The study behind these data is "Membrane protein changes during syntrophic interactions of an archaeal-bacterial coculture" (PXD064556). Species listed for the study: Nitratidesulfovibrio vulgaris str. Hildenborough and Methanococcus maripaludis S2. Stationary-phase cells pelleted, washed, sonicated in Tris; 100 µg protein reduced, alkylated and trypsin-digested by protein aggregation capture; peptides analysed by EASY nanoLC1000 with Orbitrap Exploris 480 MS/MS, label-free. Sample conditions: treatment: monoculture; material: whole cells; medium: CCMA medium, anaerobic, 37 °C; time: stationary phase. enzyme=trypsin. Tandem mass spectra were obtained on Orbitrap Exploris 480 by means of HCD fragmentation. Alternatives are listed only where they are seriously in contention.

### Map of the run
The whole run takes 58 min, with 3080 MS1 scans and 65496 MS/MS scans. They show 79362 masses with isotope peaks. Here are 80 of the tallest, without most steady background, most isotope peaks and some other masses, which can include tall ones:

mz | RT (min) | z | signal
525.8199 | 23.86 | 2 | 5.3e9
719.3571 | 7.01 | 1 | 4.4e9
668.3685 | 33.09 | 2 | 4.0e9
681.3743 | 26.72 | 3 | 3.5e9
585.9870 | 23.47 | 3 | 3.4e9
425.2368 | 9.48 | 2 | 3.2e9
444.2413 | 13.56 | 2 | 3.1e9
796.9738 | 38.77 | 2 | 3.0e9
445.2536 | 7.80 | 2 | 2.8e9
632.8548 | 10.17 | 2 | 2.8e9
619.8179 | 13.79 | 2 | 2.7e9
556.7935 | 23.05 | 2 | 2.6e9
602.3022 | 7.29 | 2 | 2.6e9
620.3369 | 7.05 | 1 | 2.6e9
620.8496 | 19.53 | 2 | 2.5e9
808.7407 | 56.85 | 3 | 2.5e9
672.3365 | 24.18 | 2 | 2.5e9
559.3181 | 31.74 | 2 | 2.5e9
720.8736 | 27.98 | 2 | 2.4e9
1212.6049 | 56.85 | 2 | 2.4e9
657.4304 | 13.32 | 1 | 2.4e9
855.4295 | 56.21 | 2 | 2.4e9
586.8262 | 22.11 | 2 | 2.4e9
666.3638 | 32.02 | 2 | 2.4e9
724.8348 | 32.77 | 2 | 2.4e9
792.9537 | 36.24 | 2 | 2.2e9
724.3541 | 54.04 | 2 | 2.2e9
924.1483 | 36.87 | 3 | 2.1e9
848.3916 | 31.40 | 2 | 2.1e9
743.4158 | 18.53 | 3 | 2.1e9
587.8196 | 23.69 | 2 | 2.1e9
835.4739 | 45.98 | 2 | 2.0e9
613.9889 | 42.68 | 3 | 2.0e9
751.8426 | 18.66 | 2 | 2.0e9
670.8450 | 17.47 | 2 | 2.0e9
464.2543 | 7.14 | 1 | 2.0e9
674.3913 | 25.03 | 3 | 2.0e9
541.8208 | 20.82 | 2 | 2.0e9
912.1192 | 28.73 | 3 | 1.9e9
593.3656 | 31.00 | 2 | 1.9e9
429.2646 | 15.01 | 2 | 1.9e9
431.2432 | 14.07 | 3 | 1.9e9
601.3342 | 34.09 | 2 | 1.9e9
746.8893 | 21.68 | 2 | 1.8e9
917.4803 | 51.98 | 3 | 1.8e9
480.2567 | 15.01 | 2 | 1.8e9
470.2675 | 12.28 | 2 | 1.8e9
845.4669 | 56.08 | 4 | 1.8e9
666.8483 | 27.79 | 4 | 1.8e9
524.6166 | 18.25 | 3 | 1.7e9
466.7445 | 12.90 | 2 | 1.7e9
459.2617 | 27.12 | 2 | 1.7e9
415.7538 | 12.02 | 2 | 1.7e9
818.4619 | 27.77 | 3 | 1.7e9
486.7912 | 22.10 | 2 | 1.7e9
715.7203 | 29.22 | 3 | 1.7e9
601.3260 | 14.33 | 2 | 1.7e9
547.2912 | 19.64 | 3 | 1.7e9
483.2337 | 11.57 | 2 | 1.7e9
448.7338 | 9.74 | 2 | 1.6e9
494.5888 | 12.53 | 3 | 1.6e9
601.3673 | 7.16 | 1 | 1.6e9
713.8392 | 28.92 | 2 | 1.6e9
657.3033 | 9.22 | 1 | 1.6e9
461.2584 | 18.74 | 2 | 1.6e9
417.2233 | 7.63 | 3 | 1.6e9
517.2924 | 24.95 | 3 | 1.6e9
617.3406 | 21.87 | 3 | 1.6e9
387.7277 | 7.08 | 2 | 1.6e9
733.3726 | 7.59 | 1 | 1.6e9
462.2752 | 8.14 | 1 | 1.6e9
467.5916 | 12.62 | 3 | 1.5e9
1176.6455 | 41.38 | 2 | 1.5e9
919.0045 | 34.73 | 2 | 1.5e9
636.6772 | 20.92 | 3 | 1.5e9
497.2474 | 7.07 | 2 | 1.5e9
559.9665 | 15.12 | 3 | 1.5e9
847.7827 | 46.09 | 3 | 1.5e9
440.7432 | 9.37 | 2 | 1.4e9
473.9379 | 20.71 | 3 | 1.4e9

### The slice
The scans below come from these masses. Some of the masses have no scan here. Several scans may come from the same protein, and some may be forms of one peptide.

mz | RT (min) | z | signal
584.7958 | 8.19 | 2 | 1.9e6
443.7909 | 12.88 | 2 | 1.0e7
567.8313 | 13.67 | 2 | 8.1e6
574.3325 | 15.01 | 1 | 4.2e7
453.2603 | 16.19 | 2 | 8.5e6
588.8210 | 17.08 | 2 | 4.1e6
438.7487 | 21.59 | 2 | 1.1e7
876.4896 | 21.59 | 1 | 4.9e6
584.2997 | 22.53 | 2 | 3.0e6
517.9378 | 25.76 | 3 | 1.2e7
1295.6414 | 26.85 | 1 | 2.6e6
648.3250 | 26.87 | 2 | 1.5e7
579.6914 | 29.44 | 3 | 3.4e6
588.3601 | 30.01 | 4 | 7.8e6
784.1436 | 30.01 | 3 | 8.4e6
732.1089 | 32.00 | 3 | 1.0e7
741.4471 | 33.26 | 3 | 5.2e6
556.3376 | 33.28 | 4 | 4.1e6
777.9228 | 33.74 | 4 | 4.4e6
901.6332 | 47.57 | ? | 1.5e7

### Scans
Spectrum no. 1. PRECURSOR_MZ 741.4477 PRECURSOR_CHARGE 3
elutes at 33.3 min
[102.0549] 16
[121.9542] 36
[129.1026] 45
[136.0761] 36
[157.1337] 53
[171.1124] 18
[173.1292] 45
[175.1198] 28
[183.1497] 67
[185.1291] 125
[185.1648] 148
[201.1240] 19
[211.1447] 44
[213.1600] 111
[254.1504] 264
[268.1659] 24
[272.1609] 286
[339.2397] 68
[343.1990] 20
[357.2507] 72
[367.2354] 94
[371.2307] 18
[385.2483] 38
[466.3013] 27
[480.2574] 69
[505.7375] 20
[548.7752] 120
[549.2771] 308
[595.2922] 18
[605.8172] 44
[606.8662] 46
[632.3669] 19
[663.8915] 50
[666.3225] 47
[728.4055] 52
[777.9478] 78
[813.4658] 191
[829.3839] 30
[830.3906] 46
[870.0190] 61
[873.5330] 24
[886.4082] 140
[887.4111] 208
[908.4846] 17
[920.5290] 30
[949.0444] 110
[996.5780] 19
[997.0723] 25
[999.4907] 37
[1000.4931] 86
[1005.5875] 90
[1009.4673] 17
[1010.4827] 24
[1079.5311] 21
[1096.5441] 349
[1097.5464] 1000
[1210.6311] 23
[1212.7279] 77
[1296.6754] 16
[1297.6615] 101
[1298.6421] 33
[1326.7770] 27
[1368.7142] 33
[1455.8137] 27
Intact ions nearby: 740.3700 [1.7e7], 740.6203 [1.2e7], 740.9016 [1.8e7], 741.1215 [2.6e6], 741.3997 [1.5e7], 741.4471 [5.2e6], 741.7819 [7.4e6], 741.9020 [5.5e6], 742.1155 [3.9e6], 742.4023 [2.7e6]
Ions assigned: 175.1198 y1 | 632.3669 y5 | 1212.7279 y10 | 606.8662 y10 2+ | 1326.7770 y11 | 663.8915 y11 2+ | 1455.8137 y12 | 728.4055 y12 2+ | 777.9478 y13 2+ | 813.4658 y14 2+ | 870.0190 y15 2+ | 920.5290 y16 2+ | 949.0444 y17 2+ | 1005.5875 y18 2+ | 213.1600 b2 | 996.5780 y18-H2O 2+ | 997.0723 y18-NH3 2+ | 466.3013 b5-H2O | 185.1648 a2 | 343.1990 int. GTIA | 371.2307 int. IKE | 102.0549 immonium E
First choice: VIIGTIAVENPEIIKELSKR
Confidence: almost certain, 99%
Source protein: 1-(5-phosphoribosyl)-5-[(5-phosphoribosylamino)methylideneamino] imidazole-4-carboxamide isomerase (hisA, P62357)
Likely co-fragmented peptide: IASLPIGYADGFTR (2+, m/z 740.90): 185.1291 b2 | 272.1609 b3 | 385.2483 b4 | 480.2574 y4 | 666.3225 y6 | 829.3839 y7 | 886.4082 y8 | 999.4907 y9 | 1096.5441 y10

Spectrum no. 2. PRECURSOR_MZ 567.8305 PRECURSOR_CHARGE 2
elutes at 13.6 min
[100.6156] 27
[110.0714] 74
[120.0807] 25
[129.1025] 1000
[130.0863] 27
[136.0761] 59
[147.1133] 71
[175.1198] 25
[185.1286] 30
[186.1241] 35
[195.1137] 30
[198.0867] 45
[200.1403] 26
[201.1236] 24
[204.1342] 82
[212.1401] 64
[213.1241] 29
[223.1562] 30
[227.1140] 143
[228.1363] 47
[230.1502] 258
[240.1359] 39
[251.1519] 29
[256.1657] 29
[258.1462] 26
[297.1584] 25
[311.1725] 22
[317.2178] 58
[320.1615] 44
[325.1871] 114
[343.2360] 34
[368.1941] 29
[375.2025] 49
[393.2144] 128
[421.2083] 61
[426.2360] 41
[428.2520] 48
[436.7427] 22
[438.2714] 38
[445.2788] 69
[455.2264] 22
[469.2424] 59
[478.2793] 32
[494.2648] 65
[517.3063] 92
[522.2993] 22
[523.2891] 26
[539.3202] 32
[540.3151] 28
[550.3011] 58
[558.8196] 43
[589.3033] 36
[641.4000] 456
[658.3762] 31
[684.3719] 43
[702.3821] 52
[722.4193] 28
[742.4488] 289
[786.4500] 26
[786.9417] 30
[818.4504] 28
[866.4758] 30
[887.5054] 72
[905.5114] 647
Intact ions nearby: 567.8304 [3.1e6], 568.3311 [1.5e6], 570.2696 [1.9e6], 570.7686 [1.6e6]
Ions assigned: 147.1133 y1 | 204.1342 y2 | 317.2178 y3 | 445.2788 y4 | 641.4000 y6 | 742.4488 y7 | 905.5114 y8 | 517.3063 y9 2+ | 230.1502 b2 | 393.2144 b3 | 494.2648 b4 | 818.4504 b7 | 129.1025 y1-H2O | 130.0863 y1-NH3 | 186.1241 y2-H2O | 428.2520 y4-NH3 | 887.5054 y8-H2O | 212.1401 b2-H2O | 213.1241 b2-NH3 | 375.2025 b3-H2O | 558.8196 precursor-H2O 2+ | 200.1403 int. VQ-CO | 228.1363 int. VQ | 325.1871 int. PVQ | 426.2360 int. TPVQ | 438.2714 int. PVQI | 136.0761 immonium Y
First choice: TKYTPVQIGK
Confidence: almost certain, 99%
Source protein: 1-(5-phosphoribosyl)-5-[(5-phosphoribosylamino)methylideneamino] imidazole-4-carboxamide isomerase (hisA, P62357)

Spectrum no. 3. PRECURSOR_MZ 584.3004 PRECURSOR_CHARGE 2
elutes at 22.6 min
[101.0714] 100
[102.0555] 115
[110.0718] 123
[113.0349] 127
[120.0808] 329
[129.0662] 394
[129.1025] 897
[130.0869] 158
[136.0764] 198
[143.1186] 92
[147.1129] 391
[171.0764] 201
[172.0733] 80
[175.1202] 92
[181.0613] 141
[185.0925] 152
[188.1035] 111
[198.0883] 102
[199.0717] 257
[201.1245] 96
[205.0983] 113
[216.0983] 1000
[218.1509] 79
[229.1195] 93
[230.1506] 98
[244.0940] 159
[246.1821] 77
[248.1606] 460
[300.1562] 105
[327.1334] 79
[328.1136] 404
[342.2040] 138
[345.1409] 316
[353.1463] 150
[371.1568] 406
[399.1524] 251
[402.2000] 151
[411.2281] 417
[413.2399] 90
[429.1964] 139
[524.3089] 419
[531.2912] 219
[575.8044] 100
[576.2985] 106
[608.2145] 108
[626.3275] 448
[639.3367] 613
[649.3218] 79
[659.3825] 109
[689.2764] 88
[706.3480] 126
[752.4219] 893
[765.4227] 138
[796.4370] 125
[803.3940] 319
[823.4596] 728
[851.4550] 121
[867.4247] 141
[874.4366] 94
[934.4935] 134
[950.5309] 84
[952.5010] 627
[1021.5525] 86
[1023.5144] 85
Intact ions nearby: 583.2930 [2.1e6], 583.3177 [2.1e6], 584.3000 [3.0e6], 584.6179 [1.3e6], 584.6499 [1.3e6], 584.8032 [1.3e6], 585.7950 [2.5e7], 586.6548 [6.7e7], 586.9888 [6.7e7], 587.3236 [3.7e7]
Ions assigned: 147.1129 y1 | 248.1606 y2 | 411.2281 y3 | 524.3089 y4 | 639.3367 y5 | 752.4219 y6 | 823.4596 y7 | 952.5010 y8 | 216.0983 b2 | 345.1409 b3 | 129.1025 y1-H2O | 130.0869 y1-NH3 | 230.1506 y2-H2O | 934.4935 y8-H2O | 198.0883 b2-H2O | 199.0717 b2-NH3 | 327.1334 b3-H2O | 328.1136 b3-NH3 | 399.1524 b4-NH3 | 188.1035 a2 | 201.1245 int. LD-CO | 229.1195 int. LD | 244.0940 int. NE | 300.1562 int. ALD | 342.2040 int. LDL | 413.2399 int. ALDL | 429.1964 int. EALD | 102.0555 immonium E | 136.0764 immonium Y
First choice: TNEALDLYTK
Confidence: almost certain, 99%
Source protein: TPR repeat:ATP/GTP-binding site motif A (P-loop) (MMP0885, Q6LYV2)

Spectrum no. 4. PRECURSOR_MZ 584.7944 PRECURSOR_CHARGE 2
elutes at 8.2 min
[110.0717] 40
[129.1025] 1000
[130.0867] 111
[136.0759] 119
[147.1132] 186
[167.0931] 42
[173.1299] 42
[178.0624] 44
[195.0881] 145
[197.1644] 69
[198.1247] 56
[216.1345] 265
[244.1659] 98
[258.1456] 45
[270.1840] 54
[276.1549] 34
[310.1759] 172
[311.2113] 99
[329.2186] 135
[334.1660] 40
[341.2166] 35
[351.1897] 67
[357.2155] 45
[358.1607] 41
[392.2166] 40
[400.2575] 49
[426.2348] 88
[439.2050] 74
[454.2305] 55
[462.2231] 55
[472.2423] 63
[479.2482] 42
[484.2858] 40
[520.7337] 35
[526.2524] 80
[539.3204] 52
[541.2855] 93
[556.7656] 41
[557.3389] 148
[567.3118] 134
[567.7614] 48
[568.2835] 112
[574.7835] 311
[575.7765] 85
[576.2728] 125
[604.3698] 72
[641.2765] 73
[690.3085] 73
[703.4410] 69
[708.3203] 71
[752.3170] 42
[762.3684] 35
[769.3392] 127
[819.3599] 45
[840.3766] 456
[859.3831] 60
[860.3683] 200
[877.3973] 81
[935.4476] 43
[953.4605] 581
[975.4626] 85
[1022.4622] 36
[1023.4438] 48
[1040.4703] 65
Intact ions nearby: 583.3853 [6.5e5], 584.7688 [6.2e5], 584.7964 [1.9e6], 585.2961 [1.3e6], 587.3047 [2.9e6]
Ions assigned: 147.1132 y1 | 276.1549 y2 | 526.2524 y4 | 641.2765 y5 | 769.3392 y6 | 840.3766 y7 | 953.4605 y8 | 541.2855 y9 2+ | 216.1345 b2 | 329.2186 b3 | 400.2575 b4 | 129.1025 y1-H2O | 130.0867 y1-NH3 | 258.1456 y2-H2O | 752.3170 y6-NH3 | 935.4476 y8-H2O | 198.1247 b2-H2O | 311.2113 b3-H2O | 136.0759 immonium Y
First choice: SKLAQDSYEK
Confidence: highly likely, 90%
Source protein: TPR repeat:ATP/GTP-binding site motif A (P-loop) (MMP0885, Q6LYV2)

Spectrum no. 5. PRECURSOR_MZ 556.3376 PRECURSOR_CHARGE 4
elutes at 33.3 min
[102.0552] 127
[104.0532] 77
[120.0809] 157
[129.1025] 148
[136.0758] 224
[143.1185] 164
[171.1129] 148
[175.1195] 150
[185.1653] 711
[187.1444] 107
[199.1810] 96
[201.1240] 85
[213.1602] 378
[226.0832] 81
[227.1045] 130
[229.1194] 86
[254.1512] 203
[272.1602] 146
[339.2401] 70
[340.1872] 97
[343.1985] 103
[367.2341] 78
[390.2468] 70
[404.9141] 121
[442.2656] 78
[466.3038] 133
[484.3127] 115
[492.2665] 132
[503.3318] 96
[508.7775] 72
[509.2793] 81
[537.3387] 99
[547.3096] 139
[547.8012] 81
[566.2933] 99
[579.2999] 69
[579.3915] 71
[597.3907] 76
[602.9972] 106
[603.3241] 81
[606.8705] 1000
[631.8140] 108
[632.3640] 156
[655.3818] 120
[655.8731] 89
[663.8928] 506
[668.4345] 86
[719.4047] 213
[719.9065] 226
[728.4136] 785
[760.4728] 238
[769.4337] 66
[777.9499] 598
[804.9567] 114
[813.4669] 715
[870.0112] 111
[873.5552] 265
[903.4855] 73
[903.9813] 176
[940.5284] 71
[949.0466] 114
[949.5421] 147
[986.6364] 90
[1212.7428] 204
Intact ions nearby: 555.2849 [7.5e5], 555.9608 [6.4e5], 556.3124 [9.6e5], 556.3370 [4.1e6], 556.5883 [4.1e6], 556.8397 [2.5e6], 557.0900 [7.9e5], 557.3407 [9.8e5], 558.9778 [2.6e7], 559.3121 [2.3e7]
Same neutral mass as scan 1, in a different charge state and at about the same time. The peaks in common include scan 1's y10, y10 2+, y11 2+, y12 2+, y13 2+, y14 2+, y15 2+ and y17 2+.
Ions assigned: 175.1195 y1 | 390.2468 y3 | 503.3318 y4 | 760.4728 y6 | 873.5552 y7 | 986.6364 y8 | 1212.7428 y10 | 606.8705 y10 2+ | 404.9141 y10 3+ | 663.8928 y11 2+ | 728.4136 y12 2+ | 777.9499 y13 2+ | 813.4669 y14 2+ | 870.0112 y15 2+ | 949.0466 y17 2+ | 213.1602 b2 | 484.3127 b5 | 597.3907 b6 | 668.4345 b7 | 655.3818 y11-NH3 2+ | 719.4047 y12-H2O 2+ | 719.9065 y12-NH3 2+ | 769.4337 y13-NH3 2+ | 804.9567 y14-NH3 2+ | 940.5284 y17-NH3 2+ | 466.3038 b5-H2O | 579.3915 b6-H2O | 185.1653 a2 | 143.1185 int. IG-CO | 171.1129 int. IG | 201.1240 int. LS | 227.1045 int. PE | 229.1194 int. VE | 254.1512 int. IGT-H2O | 272.1602 int. IGT | 340.1872 int. PEI | 343.1985 int. GTIA | 102.0552 immonium E | 949.5421 y17 2+ isotope
First choice: VIIGTIAVENPEIIKELSKR
Confidence: almost certain, 99%
Source protein: 1-(5-phosphoribosyl)-5-[(5-phosphoribosylamino)methylideneamino] imidazole-4-carboxamide isomerase (hisA, P62357)

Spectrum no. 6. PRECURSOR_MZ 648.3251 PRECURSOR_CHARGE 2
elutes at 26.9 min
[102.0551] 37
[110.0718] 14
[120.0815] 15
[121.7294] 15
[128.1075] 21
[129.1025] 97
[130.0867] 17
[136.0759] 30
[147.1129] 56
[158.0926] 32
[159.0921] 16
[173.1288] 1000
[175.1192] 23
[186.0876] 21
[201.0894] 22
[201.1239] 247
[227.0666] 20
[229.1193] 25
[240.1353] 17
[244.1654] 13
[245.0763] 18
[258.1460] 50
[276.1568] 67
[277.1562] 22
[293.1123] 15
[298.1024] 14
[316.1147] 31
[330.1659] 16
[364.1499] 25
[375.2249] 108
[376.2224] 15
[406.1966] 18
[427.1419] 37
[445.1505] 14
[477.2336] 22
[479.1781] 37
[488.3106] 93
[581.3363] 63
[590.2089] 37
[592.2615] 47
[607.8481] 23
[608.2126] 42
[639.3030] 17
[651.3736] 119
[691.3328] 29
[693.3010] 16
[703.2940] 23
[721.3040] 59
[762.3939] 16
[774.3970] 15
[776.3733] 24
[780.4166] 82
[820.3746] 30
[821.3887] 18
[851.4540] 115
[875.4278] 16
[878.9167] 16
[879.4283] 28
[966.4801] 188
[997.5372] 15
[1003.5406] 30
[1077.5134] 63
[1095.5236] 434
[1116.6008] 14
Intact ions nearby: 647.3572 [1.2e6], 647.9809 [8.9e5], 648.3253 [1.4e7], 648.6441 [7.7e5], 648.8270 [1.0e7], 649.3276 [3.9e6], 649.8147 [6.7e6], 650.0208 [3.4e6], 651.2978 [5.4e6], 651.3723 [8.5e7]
Ions assigned: 147.1129 y1 | 276.1568 y2 | 375.2249 y3 | 488.3106 y4 | 651.3736 y5 | 780.4166 y6 | 851.4540 y7 | 966.4801 y8 | 1095.5236 y9 | 201.1239 b2 | 330.1659 b3 | 129.1025 y1-H2O | 130.0867 y1-NH3 | 258.1460 y2-H2O | 1077.5134 y9-H2O | 173.1288 a2 | 201.0894 int. AE | 227.0666 int. ED-H2O | 229.1193 int. VE | 245.0763 int. ED | 277.1562 int. YL | 293.1123 int. EY | 298.1024 int. EDA-H2O | 316.1147 int. EDA | 364.1499 int. AEY | 376.2224 int. YLV | 406.1966 int. EYL | 477.2336 int. AEYL | 479.1781 int. DAEY | 102.0551 immonium E | 136.0759 immonium Y
First choice: SIEDAEYLVEK
Confidence: almost certain, 99%
Source protein: 1-(5-phosphoribosyl)-5-[(5-phosphoribosylamino)methylideneamino] imidazole-4-carboxamide isomerase (hisA, P62357)

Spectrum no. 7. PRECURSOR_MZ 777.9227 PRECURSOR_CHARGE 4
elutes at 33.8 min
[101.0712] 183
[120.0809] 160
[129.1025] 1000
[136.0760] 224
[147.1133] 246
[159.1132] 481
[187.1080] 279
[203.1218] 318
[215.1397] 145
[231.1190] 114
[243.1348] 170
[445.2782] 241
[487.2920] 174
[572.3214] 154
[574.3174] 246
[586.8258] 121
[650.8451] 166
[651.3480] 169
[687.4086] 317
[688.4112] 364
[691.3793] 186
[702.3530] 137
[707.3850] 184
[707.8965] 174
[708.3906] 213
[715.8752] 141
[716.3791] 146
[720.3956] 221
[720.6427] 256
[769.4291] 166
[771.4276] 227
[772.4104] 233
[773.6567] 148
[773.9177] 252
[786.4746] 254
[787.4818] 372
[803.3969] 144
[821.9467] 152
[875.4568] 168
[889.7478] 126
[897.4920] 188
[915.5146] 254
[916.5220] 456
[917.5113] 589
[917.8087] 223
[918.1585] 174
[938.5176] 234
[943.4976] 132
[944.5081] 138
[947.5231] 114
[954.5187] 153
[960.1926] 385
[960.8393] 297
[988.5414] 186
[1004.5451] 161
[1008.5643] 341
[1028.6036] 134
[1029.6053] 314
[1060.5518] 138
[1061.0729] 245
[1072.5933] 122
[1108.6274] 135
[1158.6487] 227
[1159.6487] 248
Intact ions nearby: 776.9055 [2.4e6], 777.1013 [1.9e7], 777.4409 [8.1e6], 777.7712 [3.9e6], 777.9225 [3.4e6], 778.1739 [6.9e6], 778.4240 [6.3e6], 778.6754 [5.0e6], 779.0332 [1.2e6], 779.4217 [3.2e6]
Ions assigned: no ion series assigned
First choice: no confident match

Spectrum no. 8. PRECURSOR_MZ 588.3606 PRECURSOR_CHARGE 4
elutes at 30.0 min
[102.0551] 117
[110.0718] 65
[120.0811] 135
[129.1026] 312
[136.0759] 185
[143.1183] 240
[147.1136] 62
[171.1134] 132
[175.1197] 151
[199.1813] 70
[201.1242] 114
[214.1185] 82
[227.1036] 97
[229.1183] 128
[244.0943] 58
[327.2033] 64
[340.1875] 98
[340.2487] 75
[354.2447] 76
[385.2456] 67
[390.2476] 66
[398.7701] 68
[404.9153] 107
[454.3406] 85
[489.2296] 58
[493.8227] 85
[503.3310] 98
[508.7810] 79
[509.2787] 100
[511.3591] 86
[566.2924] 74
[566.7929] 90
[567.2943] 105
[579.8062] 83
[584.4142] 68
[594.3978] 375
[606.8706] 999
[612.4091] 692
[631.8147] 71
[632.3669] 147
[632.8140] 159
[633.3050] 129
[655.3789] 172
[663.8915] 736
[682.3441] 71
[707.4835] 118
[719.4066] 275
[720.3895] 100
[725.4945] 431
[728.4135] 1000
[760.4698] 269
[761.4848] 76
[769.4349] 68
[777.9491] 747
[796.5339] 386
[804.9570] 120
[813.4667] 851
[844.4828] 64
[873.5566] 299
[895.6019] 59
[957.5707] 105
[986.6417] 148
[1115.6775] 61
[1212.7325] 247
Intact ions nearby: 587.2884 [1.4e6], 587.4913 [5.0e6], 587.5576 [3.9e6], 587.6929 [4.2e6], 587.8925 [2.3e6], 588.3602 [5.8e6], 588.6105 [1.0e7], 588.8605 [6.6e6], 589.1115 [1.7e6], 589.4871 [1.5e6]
Against scan 5, this peptide measures about 128.09 Da heavier. Recurring here: scan 5's y8, y10, y10 2+, y10 3+, y11 2+, y12 2+, y13 2+ and y14 2+. Moved by the same mass: scan 5's b5 to 612.4091 (b6 here), b6 to 725.4945 (b7 here), b7 to 796.5339 (b8 here).
Ions assigned: 175.1197 y1 | 390.2476 y3 | 503.3310 y4 | 632.3669 y5 | 760.4698 y6 | 873.5566 y7 | 986.6417 y8 | 493.8227 y8 2+ | 1115.6775 y9 | 1212.7325 y10 | 606.8706 y10 2+ | 404.9153 y10 3+ | 663.8915 y11 2+ | 728.4135 y12 2+ | 777.9491 y13 2+ | 813.4667 y14 2+ | 454.3406 b4 | 511.3591 b5 | 612.4091 b6 | 725.4945 b7 | 796.5339 b8 | 398.7701 b8 2+ | 895.6019 b9 | 655.3789 y11-NH3 2+ | 719.4066 y12-H2O 2+ | 769.4349 y13-NH3 2+ | 804.9570 y14-NH3 2+ | 594.3978 b6-H2O | 707.4835 b7-H2O | 354.2447 b7-H2O 2+ | 584.4142 a6 | 143.1183 int. IG-CO | 171.1134 int. IG | 201.1242 int. LS | 227.1036 int. PE | 229.1183 int. VE | 244.0943 int. EN | 340.1875 int. PEI | 385.2456 int. IIGT | 102.0551 immonium E
First choice: KVIIGTIAVENPEIIKELSKR
Confidence: almost certain, 99%
Source protein: 1-(5-phosphoribosyl)-5-[(5-phosphoribosylamino)methylideneamino] imidazole-4-carboxamide isomerase (hisA, P62357)

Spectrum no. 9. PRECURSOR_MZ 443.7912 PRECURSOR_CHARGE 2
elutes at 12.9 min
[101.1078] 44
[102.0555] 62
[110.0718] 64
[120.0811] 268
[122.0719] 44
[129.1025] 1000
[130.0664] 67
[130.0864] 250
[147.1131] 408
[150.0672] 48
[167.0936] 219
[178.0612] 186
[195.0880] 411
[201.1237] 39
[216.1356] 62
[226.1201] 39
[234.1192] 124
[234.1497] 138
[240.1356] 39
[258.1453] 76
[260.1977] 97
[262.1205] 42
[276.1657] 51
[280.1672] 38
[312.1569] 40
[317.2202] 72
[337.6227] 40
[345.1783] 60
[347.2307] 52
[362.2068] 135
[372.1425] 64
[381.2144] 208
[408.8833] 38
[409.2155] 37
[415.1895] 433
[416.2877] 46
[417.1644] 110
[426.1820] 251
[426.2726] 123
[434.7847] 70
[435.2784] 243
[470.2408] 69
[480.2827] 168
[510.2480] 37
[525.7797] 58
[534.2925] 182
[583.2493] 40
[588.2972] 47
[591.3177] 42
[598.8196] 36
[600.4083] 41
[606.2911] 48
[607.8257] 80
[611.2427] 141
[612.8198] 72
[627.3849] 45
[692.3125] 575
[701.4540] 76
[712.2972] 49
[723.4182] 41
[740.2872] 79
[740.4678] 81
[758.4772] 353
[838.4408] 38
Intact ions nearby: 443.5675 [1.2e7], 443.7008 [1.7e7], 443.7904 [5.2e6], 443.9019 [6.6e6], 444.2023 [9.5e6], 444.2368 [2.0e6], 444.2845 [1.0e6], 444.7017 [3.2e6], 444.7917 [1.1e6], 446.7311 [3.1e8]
Ions assigned: 147.1131 y1 | 260.1977 y2 | 317.2202 y3 | 416.2877 y4 | 600.4083 y6 | 701.4540 y7 | 758.4772 y8 | 627.3849 b7 | 740.4678 b8 | 129.1025 y1-H2O | 130.0864 y1-NH3 | 101.1078 a1 | 434.7847 precursor-H2O 2+ | 435.2784 precursor-NH3 2+
First choice: KGTALVGLK
Confidence: almost certain, 99%
Source protein: TPR repeat:ATP/GTP-binding site motif A (P-loop) (MMP0885, Q6LYV2)

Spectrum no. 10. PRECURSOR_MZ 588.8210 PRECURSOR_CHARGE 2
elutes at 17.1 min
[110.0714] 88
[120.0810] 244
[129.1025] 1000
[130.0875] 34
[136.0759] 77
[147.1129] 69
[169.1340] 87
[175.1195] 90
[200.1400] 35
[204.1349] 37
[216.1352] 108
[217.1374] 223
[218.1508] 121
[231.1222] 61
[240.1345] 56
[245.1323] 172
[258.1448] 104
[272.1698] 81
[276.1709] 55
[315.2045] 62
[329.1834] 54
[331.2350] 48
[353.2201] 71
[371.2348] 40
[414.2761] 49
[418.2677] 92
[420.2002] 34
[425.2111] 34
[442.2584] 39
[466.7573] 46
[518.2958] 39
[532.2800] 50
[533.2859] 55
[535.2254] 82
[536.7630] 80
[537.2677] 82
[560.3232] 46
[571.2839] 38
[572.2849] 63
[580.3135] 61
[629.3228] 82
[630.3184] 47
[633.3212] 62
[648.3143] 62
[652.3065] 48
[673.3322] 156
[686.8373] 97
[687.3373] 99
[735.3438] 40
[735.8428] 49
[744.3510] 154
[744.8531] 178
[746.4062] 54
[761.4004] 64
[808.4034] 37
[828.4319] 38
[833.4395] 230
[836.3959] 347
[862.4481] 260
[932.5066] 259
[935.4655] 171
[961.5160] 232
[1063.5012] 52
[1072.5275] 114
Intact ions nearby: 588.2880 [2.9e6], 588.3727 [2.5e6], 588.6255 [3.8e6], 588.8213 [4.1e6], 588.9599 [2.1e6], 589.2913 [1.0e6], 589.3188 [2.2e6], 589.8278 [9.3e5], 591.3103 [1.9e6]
Ions assigned: 147.1129 y1 | 204.1349 y2 | 518.2958 y5 | 633.3212 y6 | 746.4062 y7 | 833.4395 y8 | 932.5066 y9 | 466.7573 y9 2+ | 532.2800 y10 2+ | 245.1323 b2 | 129.1025 y1-H2O | 130.0875 y1-NH3 | 217.1374 a2
First choice: IMVSLDAKDGK
Confidence: almost certain, 99%
Source protein: 1-(5-phosphoribosyl)-5-[(5-phosphoribosylamino)methylideneamino] imidazole-4-carboxamide isomerase (hisA, P62357)
Likely co-fragmented peptide: SKVTIDQVMR (2+, m/z 588.83): 175.1195 y1 | 216.1352 b2 | 315.2045 b3 | 533.2859 y4 | 648.3143 y5 | 761.4004 y6 | 862.4481 y7 | 961.5160 y8

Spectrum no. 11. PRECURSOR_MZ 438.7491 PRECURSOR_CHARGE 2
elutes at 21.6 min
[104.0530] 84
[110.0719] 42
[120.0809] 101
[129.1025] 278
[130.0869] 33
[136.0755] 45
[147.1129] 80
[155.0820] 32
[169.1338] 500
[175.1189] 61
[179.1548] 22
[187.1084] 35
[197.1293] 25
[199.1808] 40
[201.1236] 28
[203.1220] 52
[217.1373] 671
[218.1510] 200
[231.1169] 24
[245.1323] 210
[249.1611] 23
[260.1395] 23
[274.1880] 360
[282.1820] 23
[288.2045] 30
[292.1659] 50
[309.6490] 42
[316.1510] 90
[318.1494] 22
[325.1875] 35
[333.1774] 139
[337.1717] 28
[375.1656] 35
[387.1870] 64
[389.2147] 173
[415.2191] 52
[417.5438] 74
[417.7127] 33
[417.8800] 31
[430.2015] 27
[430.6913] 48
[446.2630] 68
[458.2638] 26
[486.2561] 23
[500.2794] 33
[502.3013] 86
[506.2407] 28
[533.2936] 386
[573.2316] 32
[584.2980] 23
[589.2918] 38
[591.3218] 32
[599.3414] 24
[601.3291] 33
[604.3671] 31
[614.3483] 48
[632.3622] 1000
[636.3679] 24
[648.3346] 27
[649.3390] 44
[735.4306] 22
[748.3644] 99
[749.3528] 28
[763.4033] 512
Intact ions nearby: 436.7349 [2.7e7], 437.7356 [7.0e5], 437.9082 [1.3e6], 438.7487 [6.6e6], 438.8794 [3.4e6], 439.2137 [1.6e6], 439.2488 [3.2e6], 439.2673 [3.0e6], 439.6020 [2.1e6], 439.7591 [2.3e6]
Against scan 10, this peptide measures about 300.14 Da lighter. Shared peaks include scan 10's b2 and y1. Moved by the same mass: scan 10's y5 to 218.1510 (y2 here), y6 to 333.1774 (y3 here), y7 to 446.2630 (y4 here), y8 to 533.2936 (y5 here), y9 to 632.3622 (y6 here).
Ions assigned: 147.1129 y1 | 218.1510 y2 | 333.1774 y3 | 446.2630 y4 | 533.2936 y5 | 632.3622 y6 | 763.4033 y7 | 245.1323 b2 | 129.1025 y1-H2O | 130.0869 y1-NH3 | 201.1236 y2-NH3 | 316.1510 y3-NH3 | 614.3483 y6-H2O | 217.1373 a2 | 187.1084 int. VS | 203.1220 int. MV-CO | 231.1169 int. MV | 318.1494 int. MVS | 387.1870 int. SLDA | 415.2191 int. VSLD | 104.0530 immonium M
First choice: IMVSLDAK
Confidence: almost certain, 99%
Source protein: 1-(5-phosphoribosyl)-5-[(5-phosphoribosylamino)methylideneamino] imidazole-4-carboxamide isomerase (hisA, P62357)

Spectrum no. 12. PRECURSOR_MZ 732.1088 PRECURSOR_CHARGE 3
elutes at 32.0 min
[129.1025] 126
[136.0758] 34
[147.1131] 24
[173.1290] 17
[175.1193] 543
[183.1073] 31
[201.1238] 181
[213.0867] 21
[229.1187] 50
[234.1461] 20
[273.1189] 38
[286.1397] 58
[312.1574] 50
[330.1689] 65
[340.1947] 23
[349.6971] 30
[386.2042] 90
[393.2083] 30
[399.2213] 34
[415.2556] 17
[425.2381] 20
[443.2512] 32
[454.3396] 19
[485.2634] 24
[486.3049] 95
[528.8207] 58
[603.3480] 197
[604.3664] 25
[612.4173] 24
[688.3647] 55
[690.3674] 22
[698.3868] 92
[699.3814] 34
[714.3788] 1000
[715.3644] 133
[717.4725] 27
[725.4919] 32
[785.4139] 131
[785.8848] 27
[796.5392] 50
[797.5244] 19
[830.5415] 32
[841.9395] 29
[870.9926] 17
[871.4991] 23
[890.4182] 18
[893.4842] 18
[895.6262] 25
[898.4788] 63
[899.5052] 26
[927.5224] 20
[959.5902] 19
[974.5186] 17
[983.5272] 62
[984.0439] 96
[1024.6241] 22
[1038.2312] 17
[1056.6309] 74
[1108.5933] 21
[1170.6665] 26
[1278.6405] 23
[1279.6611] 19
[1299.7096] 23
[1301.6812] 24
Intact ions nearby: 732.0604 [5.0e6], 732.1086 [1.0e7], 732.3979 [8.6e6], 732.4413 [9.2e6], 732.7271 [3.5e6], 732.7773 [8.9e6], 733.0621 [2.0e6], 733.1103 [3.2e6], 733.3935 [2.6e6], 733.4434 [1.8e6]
Compared with scan 8, this peptide measures about 156.11 Da lighter. The peaks in common include scan 8's b4, b6, b7 and b8. Moved by the same mass: that scan's y3 to 234.1461 (y2 here), y6 to 604.3664 (y5 here), y8 to 830.5415 (y7 here), y9 to 959.5902 (y8 here), y10 to 1056.6309 (y9 here).
Ions assigned: 147.1131 y1 | 234.1461 y2 | 604.3664 y5 | 830.5415 y7 | 959.5902 y8 | 1056.6309 y9 | 528.8207 y9 2+ | 1170.6665 y10 | 1299.7096 y11 | 870.9926 y16 2+ | 927.5224 y17 2+ | 454.3396 b4 | 612.4173 b6 | 725.4919 b7 | 796.5392 b8 | 1024.6241 b10 | 129.1025 y1-H2O | 871.4991 y16 2+ isotope
First choice: KVIIGTIAVENPEIIKELSK
Confidence: highly likely, 90%
Source protein: 1-(5-phosphoribosyl)-5-[(5-phosphoribosylamino)methylideneamino] imidazole-4-carboxamide isomerase (hisA, P62357)
Likely co-fragmented peptide: DIGLIIHMSAGTSISPDPNKK (3+, m/z 732.06): 229.1187 b2 | 286.1397 b3 | 399.2213 b4 | 486.3049 y4 | 698.3868 y6 | 785.4139 y7

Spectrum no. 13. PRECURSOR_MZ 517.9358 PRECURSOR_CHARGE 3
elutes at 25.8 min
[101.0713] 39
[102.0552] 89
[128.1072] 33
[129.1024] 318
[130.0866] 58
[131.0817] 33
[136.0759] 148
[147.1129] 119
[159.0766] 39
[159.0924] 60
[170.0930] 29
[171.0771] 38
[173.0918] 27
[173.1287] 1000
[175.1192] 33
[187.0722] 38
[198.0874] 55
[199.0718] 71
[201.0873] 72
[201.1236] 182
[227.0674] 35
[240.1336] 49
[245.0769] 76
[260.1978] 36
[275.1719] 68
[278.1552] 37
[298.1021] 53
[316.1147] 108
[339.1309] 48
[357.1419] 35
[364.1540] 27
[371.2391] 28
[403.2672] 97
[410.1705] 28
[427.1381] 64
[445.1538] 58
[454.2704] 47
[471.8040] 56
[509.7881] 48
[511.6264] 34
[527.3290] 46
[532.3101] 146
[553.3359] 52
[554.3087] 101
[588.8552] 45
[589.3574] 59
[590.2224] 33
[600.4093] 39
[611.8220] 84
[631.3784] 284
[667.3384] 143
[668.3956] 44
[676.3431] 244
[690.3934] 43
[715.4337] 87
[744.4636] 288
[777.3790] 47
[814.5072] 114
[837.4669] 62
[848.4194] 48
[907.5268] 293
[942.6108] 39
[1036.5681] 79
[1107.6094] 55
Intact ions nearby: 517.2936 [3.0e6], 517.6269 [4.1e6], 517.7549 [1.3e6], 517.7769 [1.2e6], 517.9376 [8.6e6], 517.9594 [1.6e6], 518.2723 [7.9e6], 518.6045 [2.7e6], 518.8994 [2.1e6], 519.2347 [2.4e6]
Compared with scan 6, this peptide measures about 256.15 Da heavier. The peaks in common include that scan's b2 and y1. Shifted by that mass: that scan's y2 to 532.3101 (y5 here), y3 to 631.3784 (y6 here), y4 to 744.4636 (y7 here), y5 to 907.5268 (y8 here), y6 to 1036.5681 (y9 here).
Ions assigned: 147.1129 y1 | 275.1719 y3 | 403.2672 y4 | 532.3101 y5 | 631.3784 y6 | 744.4636 y7 | 907.5268 y8 | 454.2704 y8 2+ | 1036.5681 y9 | 1107.6094 y10 | 554.3087 y10 2+ | 611.8220 y11 2+ | 676.3431 y12 2+ | 201.1236 b2 | 129.1024 y1-H2O | 130.0866 y1-NH3 | 509.7881 y9-H2O 2+ | 667.3384 y12-H2O 2+ | 173.1287 a2 | 159.0766 int. DA-CO | 173.0918 int. AE-CO | 187.0722 int. DA | 201.0873 int. AE | 227.0674 int. ED-H2O | 245.0769 int. ED | 298.1021 int. EDA-H2O | 316.1147 int. EDA | 364.1540 int. AEY | 102.0552 immonium E | 136.0759 immonium Y
First choice: SIEDAEYLVEKGAK
Confidence: almost certain, 99%
Source protein: 1-(5-phosphoribosyl)-5-[(5-phosphoribosylamino)methylideneamino] imidazole-4-carboxamide isomerase (hisA, P62357)

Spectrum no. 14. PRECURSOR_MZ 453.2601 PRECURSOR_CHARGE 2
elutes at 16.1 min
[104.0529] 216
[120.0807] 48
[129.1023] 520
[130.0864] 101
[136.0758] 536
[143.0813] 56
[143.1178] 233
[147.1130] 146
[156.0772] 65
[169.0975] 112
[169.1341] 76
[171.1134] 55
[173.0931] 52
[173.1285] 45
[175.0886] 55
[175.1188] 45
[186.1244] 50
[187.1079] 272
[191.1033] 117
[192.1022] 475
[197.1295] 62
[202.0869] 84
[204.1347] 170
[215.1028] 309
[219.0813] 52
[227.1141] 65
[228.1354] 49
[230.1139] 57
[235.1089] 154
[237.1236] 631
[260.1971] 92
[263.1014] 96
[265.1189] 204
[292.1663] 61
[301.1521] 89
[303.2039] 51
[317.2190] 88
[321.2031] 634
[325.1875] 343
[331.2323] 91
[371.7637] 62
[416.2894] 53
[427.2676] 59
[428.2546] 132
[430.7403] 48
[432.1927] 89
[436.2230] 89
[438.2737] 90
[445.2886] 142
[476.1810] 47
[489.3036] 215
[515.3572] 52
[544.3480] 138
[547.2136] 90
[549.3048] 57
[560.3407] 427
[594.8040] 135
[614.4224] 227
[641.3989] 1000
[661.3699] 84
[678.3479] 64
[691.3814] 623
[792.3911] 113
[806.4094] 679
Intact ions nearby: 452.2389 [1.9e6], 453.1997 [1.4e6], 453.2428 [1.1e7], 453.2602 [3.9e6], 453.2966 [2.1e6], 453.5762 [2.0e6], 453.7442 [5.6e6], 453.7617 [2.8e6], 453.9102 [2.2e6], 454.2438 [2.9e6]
Relative to scan 2, the neutral mass is about 229.14 Da lighter. Recurring here: that scan's y1, y2, y3 and y6. Shifted by that mass: that scan's b4 to 265.1189 (b2 here).
Ions assigned: 147.1130 y1 | 204.1347 y2 | 317.2190 y3 | 544.3480 y5 | 641.3989 y6 | 321.2031 y6 2+ | 265.1189 b2 | 129.1023 y1-H2O | 130.0864 y1-NH3 | 186.1244 y2-H2O | 187.1079 y2-NH3 | 427.2676 y4-H2O | 428.2546 y4-NH3 | 237.1236 a2 | 325.1875 int. PVQ | 438.2737 int. PVQI | 136.0758 immonium Y
First choice: YTPVQIGK
Confidence: highly likely, 85%
Source protein: 1-(5-phosphoribosyl)-5-[(5-phosphoribosylamino)methylideneamino] imidazole-4-carboxamide isomerase (hisA, P62357)
Likely co-fragmented peptide: VDMASAAIK (2+, m/z 453.24): 215.1028 b2 | 260.1971 y2 | 331.2323 y3 | 489.3036 y5 | 560.3407 y6 | 691.3814 y7 | 806.4094 y8

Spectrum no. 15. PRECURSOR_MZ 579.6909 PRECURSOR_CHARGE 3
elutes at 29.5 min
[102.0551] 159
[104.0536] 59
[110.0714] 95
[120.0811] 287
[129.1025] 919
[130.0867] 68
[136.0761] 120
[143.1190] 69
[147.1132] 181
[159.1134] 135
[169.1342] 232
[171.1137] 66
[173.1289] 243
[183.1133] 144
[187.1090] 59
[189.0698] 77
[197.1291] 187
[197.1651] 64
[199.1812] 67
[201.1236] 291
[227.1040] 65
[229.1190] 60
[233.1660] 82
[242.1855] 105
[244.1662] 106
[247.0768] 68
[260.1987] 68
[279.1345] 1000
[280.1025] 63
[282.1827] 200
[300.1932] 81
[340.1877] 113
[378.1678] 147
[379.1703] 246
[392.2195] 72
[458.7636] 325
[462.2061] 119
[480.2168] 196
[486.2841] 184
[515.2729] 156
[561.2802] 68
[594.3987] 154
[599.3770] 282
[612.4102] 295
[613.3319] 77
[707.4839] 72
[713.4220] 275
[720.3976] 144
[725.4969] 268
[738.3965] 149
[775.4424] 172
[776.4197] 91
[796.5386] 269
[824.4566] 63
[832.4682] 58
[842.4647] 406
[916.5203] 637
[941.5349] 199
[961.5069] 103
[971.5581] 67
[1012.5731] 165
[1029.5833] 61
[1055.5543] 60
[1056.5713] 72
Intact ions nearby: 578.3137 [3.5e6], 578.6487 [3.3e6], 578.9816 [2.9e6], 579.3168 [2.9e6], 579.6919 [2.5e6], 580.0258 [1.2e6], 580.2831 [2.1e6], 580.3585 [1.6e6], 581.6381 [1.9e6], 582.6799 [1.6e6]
Against scan 12, this peptide measures about 457.25 Da lighter. The peaks in common include that scan's b6, b7, b8 and y1. Moved by the same mass, divided by the ion's charge: that scan's y9 to 599.3770 (y5 here), y9 2+ to 300.1932 (y5 2+ here), y10 to 713.4220 (y6 here), y11 to 842.4647 (y7 here).
Ions assigned: 147.1132 y1 | 260.1987 y2 | 599.3770 y5 | 300.1932 y5 2+ | 713.4220 y6 | 842.4647 y7 | 941.5349 y8 | 1012.5731 y9 | 612.4102 b6 | 725.4969 b7 | 796.5386 b8 | 129.1025 y1-H2O | 130.0867 y1-NH3 | 242.1855 y2-H2O | 824.4566 y7-H2O | 594.3987 b6-H2O | 707.4839 b7-H2O | 340.1877 int. PEI | 102.0551 immonium E
First choice: KVIIGTIAVENPEIIK
Confidence: almost certain, 99%
Source protein: 1-(5-phosphoribosyl)-5-[(5-phosphoribosylamino)methylideneamino] imidazole-4-carboxamide isomerase (hisA, P62357)

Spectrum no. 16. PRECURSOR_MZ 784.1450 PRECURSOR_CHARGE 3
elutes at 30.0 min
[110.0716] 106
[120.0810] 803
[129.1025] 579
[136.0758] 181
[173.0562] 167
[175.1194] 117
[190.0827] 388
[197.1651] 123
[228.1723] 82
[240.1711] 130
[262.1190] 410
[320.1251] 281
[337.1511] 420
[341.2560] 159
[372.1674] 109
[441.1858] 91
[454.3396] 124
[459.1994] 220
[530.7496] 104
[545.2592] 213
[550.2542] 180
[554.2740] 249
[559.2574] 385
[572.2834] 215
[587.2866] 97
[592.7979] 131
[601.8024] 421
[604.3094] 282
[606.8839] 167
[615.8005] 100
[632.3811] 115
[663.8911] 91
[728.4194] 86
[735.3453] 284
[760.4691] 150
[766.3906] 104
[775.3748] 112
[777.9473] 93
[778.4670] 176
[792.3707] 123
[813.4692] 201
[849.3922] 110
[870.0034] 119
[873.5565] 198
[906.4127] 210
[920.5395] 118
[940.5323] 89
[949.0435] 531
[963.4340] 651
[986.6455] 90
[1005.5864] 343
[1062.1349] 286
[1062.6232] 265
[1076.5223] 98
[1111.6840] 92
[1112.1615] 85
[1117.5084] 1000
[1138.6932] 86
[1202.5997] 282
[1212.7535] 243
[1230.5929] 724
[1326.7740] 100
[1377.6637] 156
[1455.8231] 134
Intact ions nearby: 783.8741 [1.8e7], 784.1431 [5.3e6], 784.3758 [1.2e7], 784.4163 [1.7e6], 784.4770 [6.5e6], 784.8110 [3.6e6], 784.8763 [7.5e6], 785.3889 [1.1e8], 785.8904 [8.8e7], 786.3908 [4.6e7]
Same neutral mass as scan 8, at another charge and at about the same time. Recurring here: scan 8's y6, y7, y8, y10, y11 2+, y12 2+, y13 2+ and y14 2+.
Ions assigned: 175.1194 y1 | 632.3811 y5 | 760.4691 y6 | 873.5565 y7 | 986.6455 y8 | 1212.7535 y10 | 1326.7740 y11 | 663.8911 y11 2+ | 1455.8231 y12 | 728.4194 y12 2+ | 777.9473 y13 2+ | 813.4692 y14 2+ | 870.0034 y15 2+ | 920.5395 y16 2+ | 949.0435 y17 2+ | 1005.5864 y18 2+ | 1062.1349 y19 2+ | 228.1723 b2 | 341.2560 b3 | 454.3396 b4 | 1138.6932 b11 | 940.5323 y17-NH3 2+ | 778.4670 precursor-NH3 3+
First choice: KVIIGTIAVENPEIIKELSKR
Confidence: almost certain, 99%
Source protein: 1-(5-phosphoribosyl)-5-[(5-phosphoribosylamino)methylideneamino] imidazole-4-carboxamide isomerase (hisA, P62357)

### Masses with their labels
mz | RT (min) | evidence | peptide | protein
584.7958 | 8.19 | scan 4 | SKLAQDSYEK | TPR repeat:ATP/GTP-binding site motif A (P-loop) (Q6LYV2)
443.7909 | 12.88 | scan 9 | KGTALVGLK | TPR repeat:ATP/GTP-binding site motif A (P-loop) (Q6LYV2)
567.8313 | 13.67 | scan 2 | TKYTPVQIGK | hisA
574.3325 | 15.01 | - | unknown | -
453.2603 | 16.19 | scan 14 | YTPVQIGK | hisA
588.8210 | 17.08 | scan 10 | IMVSLDAKDGK | hisA
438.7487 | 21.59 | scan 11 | IMVSLDAK | hisA
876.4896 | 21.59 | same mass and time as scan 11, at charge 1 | IMVSLDAK | hisA
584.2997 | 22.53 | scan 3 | TNEALDLYTK | TPR repeat:ATP/GTP-binding site motif A (P-loop) (Q6LYV2)
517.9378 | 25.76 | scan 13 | SIEDAEYLVEKGAK | hisA
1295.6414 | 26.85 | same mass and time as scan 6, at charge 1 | SIEDAEYLVEK | hisA
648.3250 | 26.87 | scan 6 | SIEDAEYLVEK | hisA
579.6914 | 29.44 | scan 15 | KVIIGTIAVENPEIIK | hisA
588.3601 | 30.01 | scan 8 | KVIIGTIAVENPEIIKELSKR | hisA
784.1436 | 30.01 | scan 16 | KVIIGTIAVENPEIIKELSKR | hisA
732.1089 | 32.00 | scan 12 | KVIIGTIAVENPEIIKELSK | hisA
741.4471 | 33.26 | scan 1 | VIIGTIAVENPEIIKELSKR | hisA
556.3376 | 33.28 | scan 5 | VIIGTIAVENPEIIKELSKR | hisA
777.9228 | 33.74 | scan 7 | unknown | -
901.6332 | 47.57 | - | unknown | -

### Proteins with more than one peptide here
- Scans 1, 2, 5, 6, 8, 10, 11, 12, 13, 14, 15 and 16: 10 peptides of 1-(5-phosphoribosyl)-5-[(5-phosphoribosylamino)methylideneamino] imidazole-4-carboxamide isomerase (hisA, P62357). These scans cover residues 85-119, 125-135 and 145-154 of its 241 residues.
- Scans 3, 4 and 9: 3 peptides of TPR repeat:ATP/GTP-binding site motif A (P-loop) (MMP0885, Q6LYV2). These scans cover residues 62-71, 151-159 and 229-238 of its 388 residues.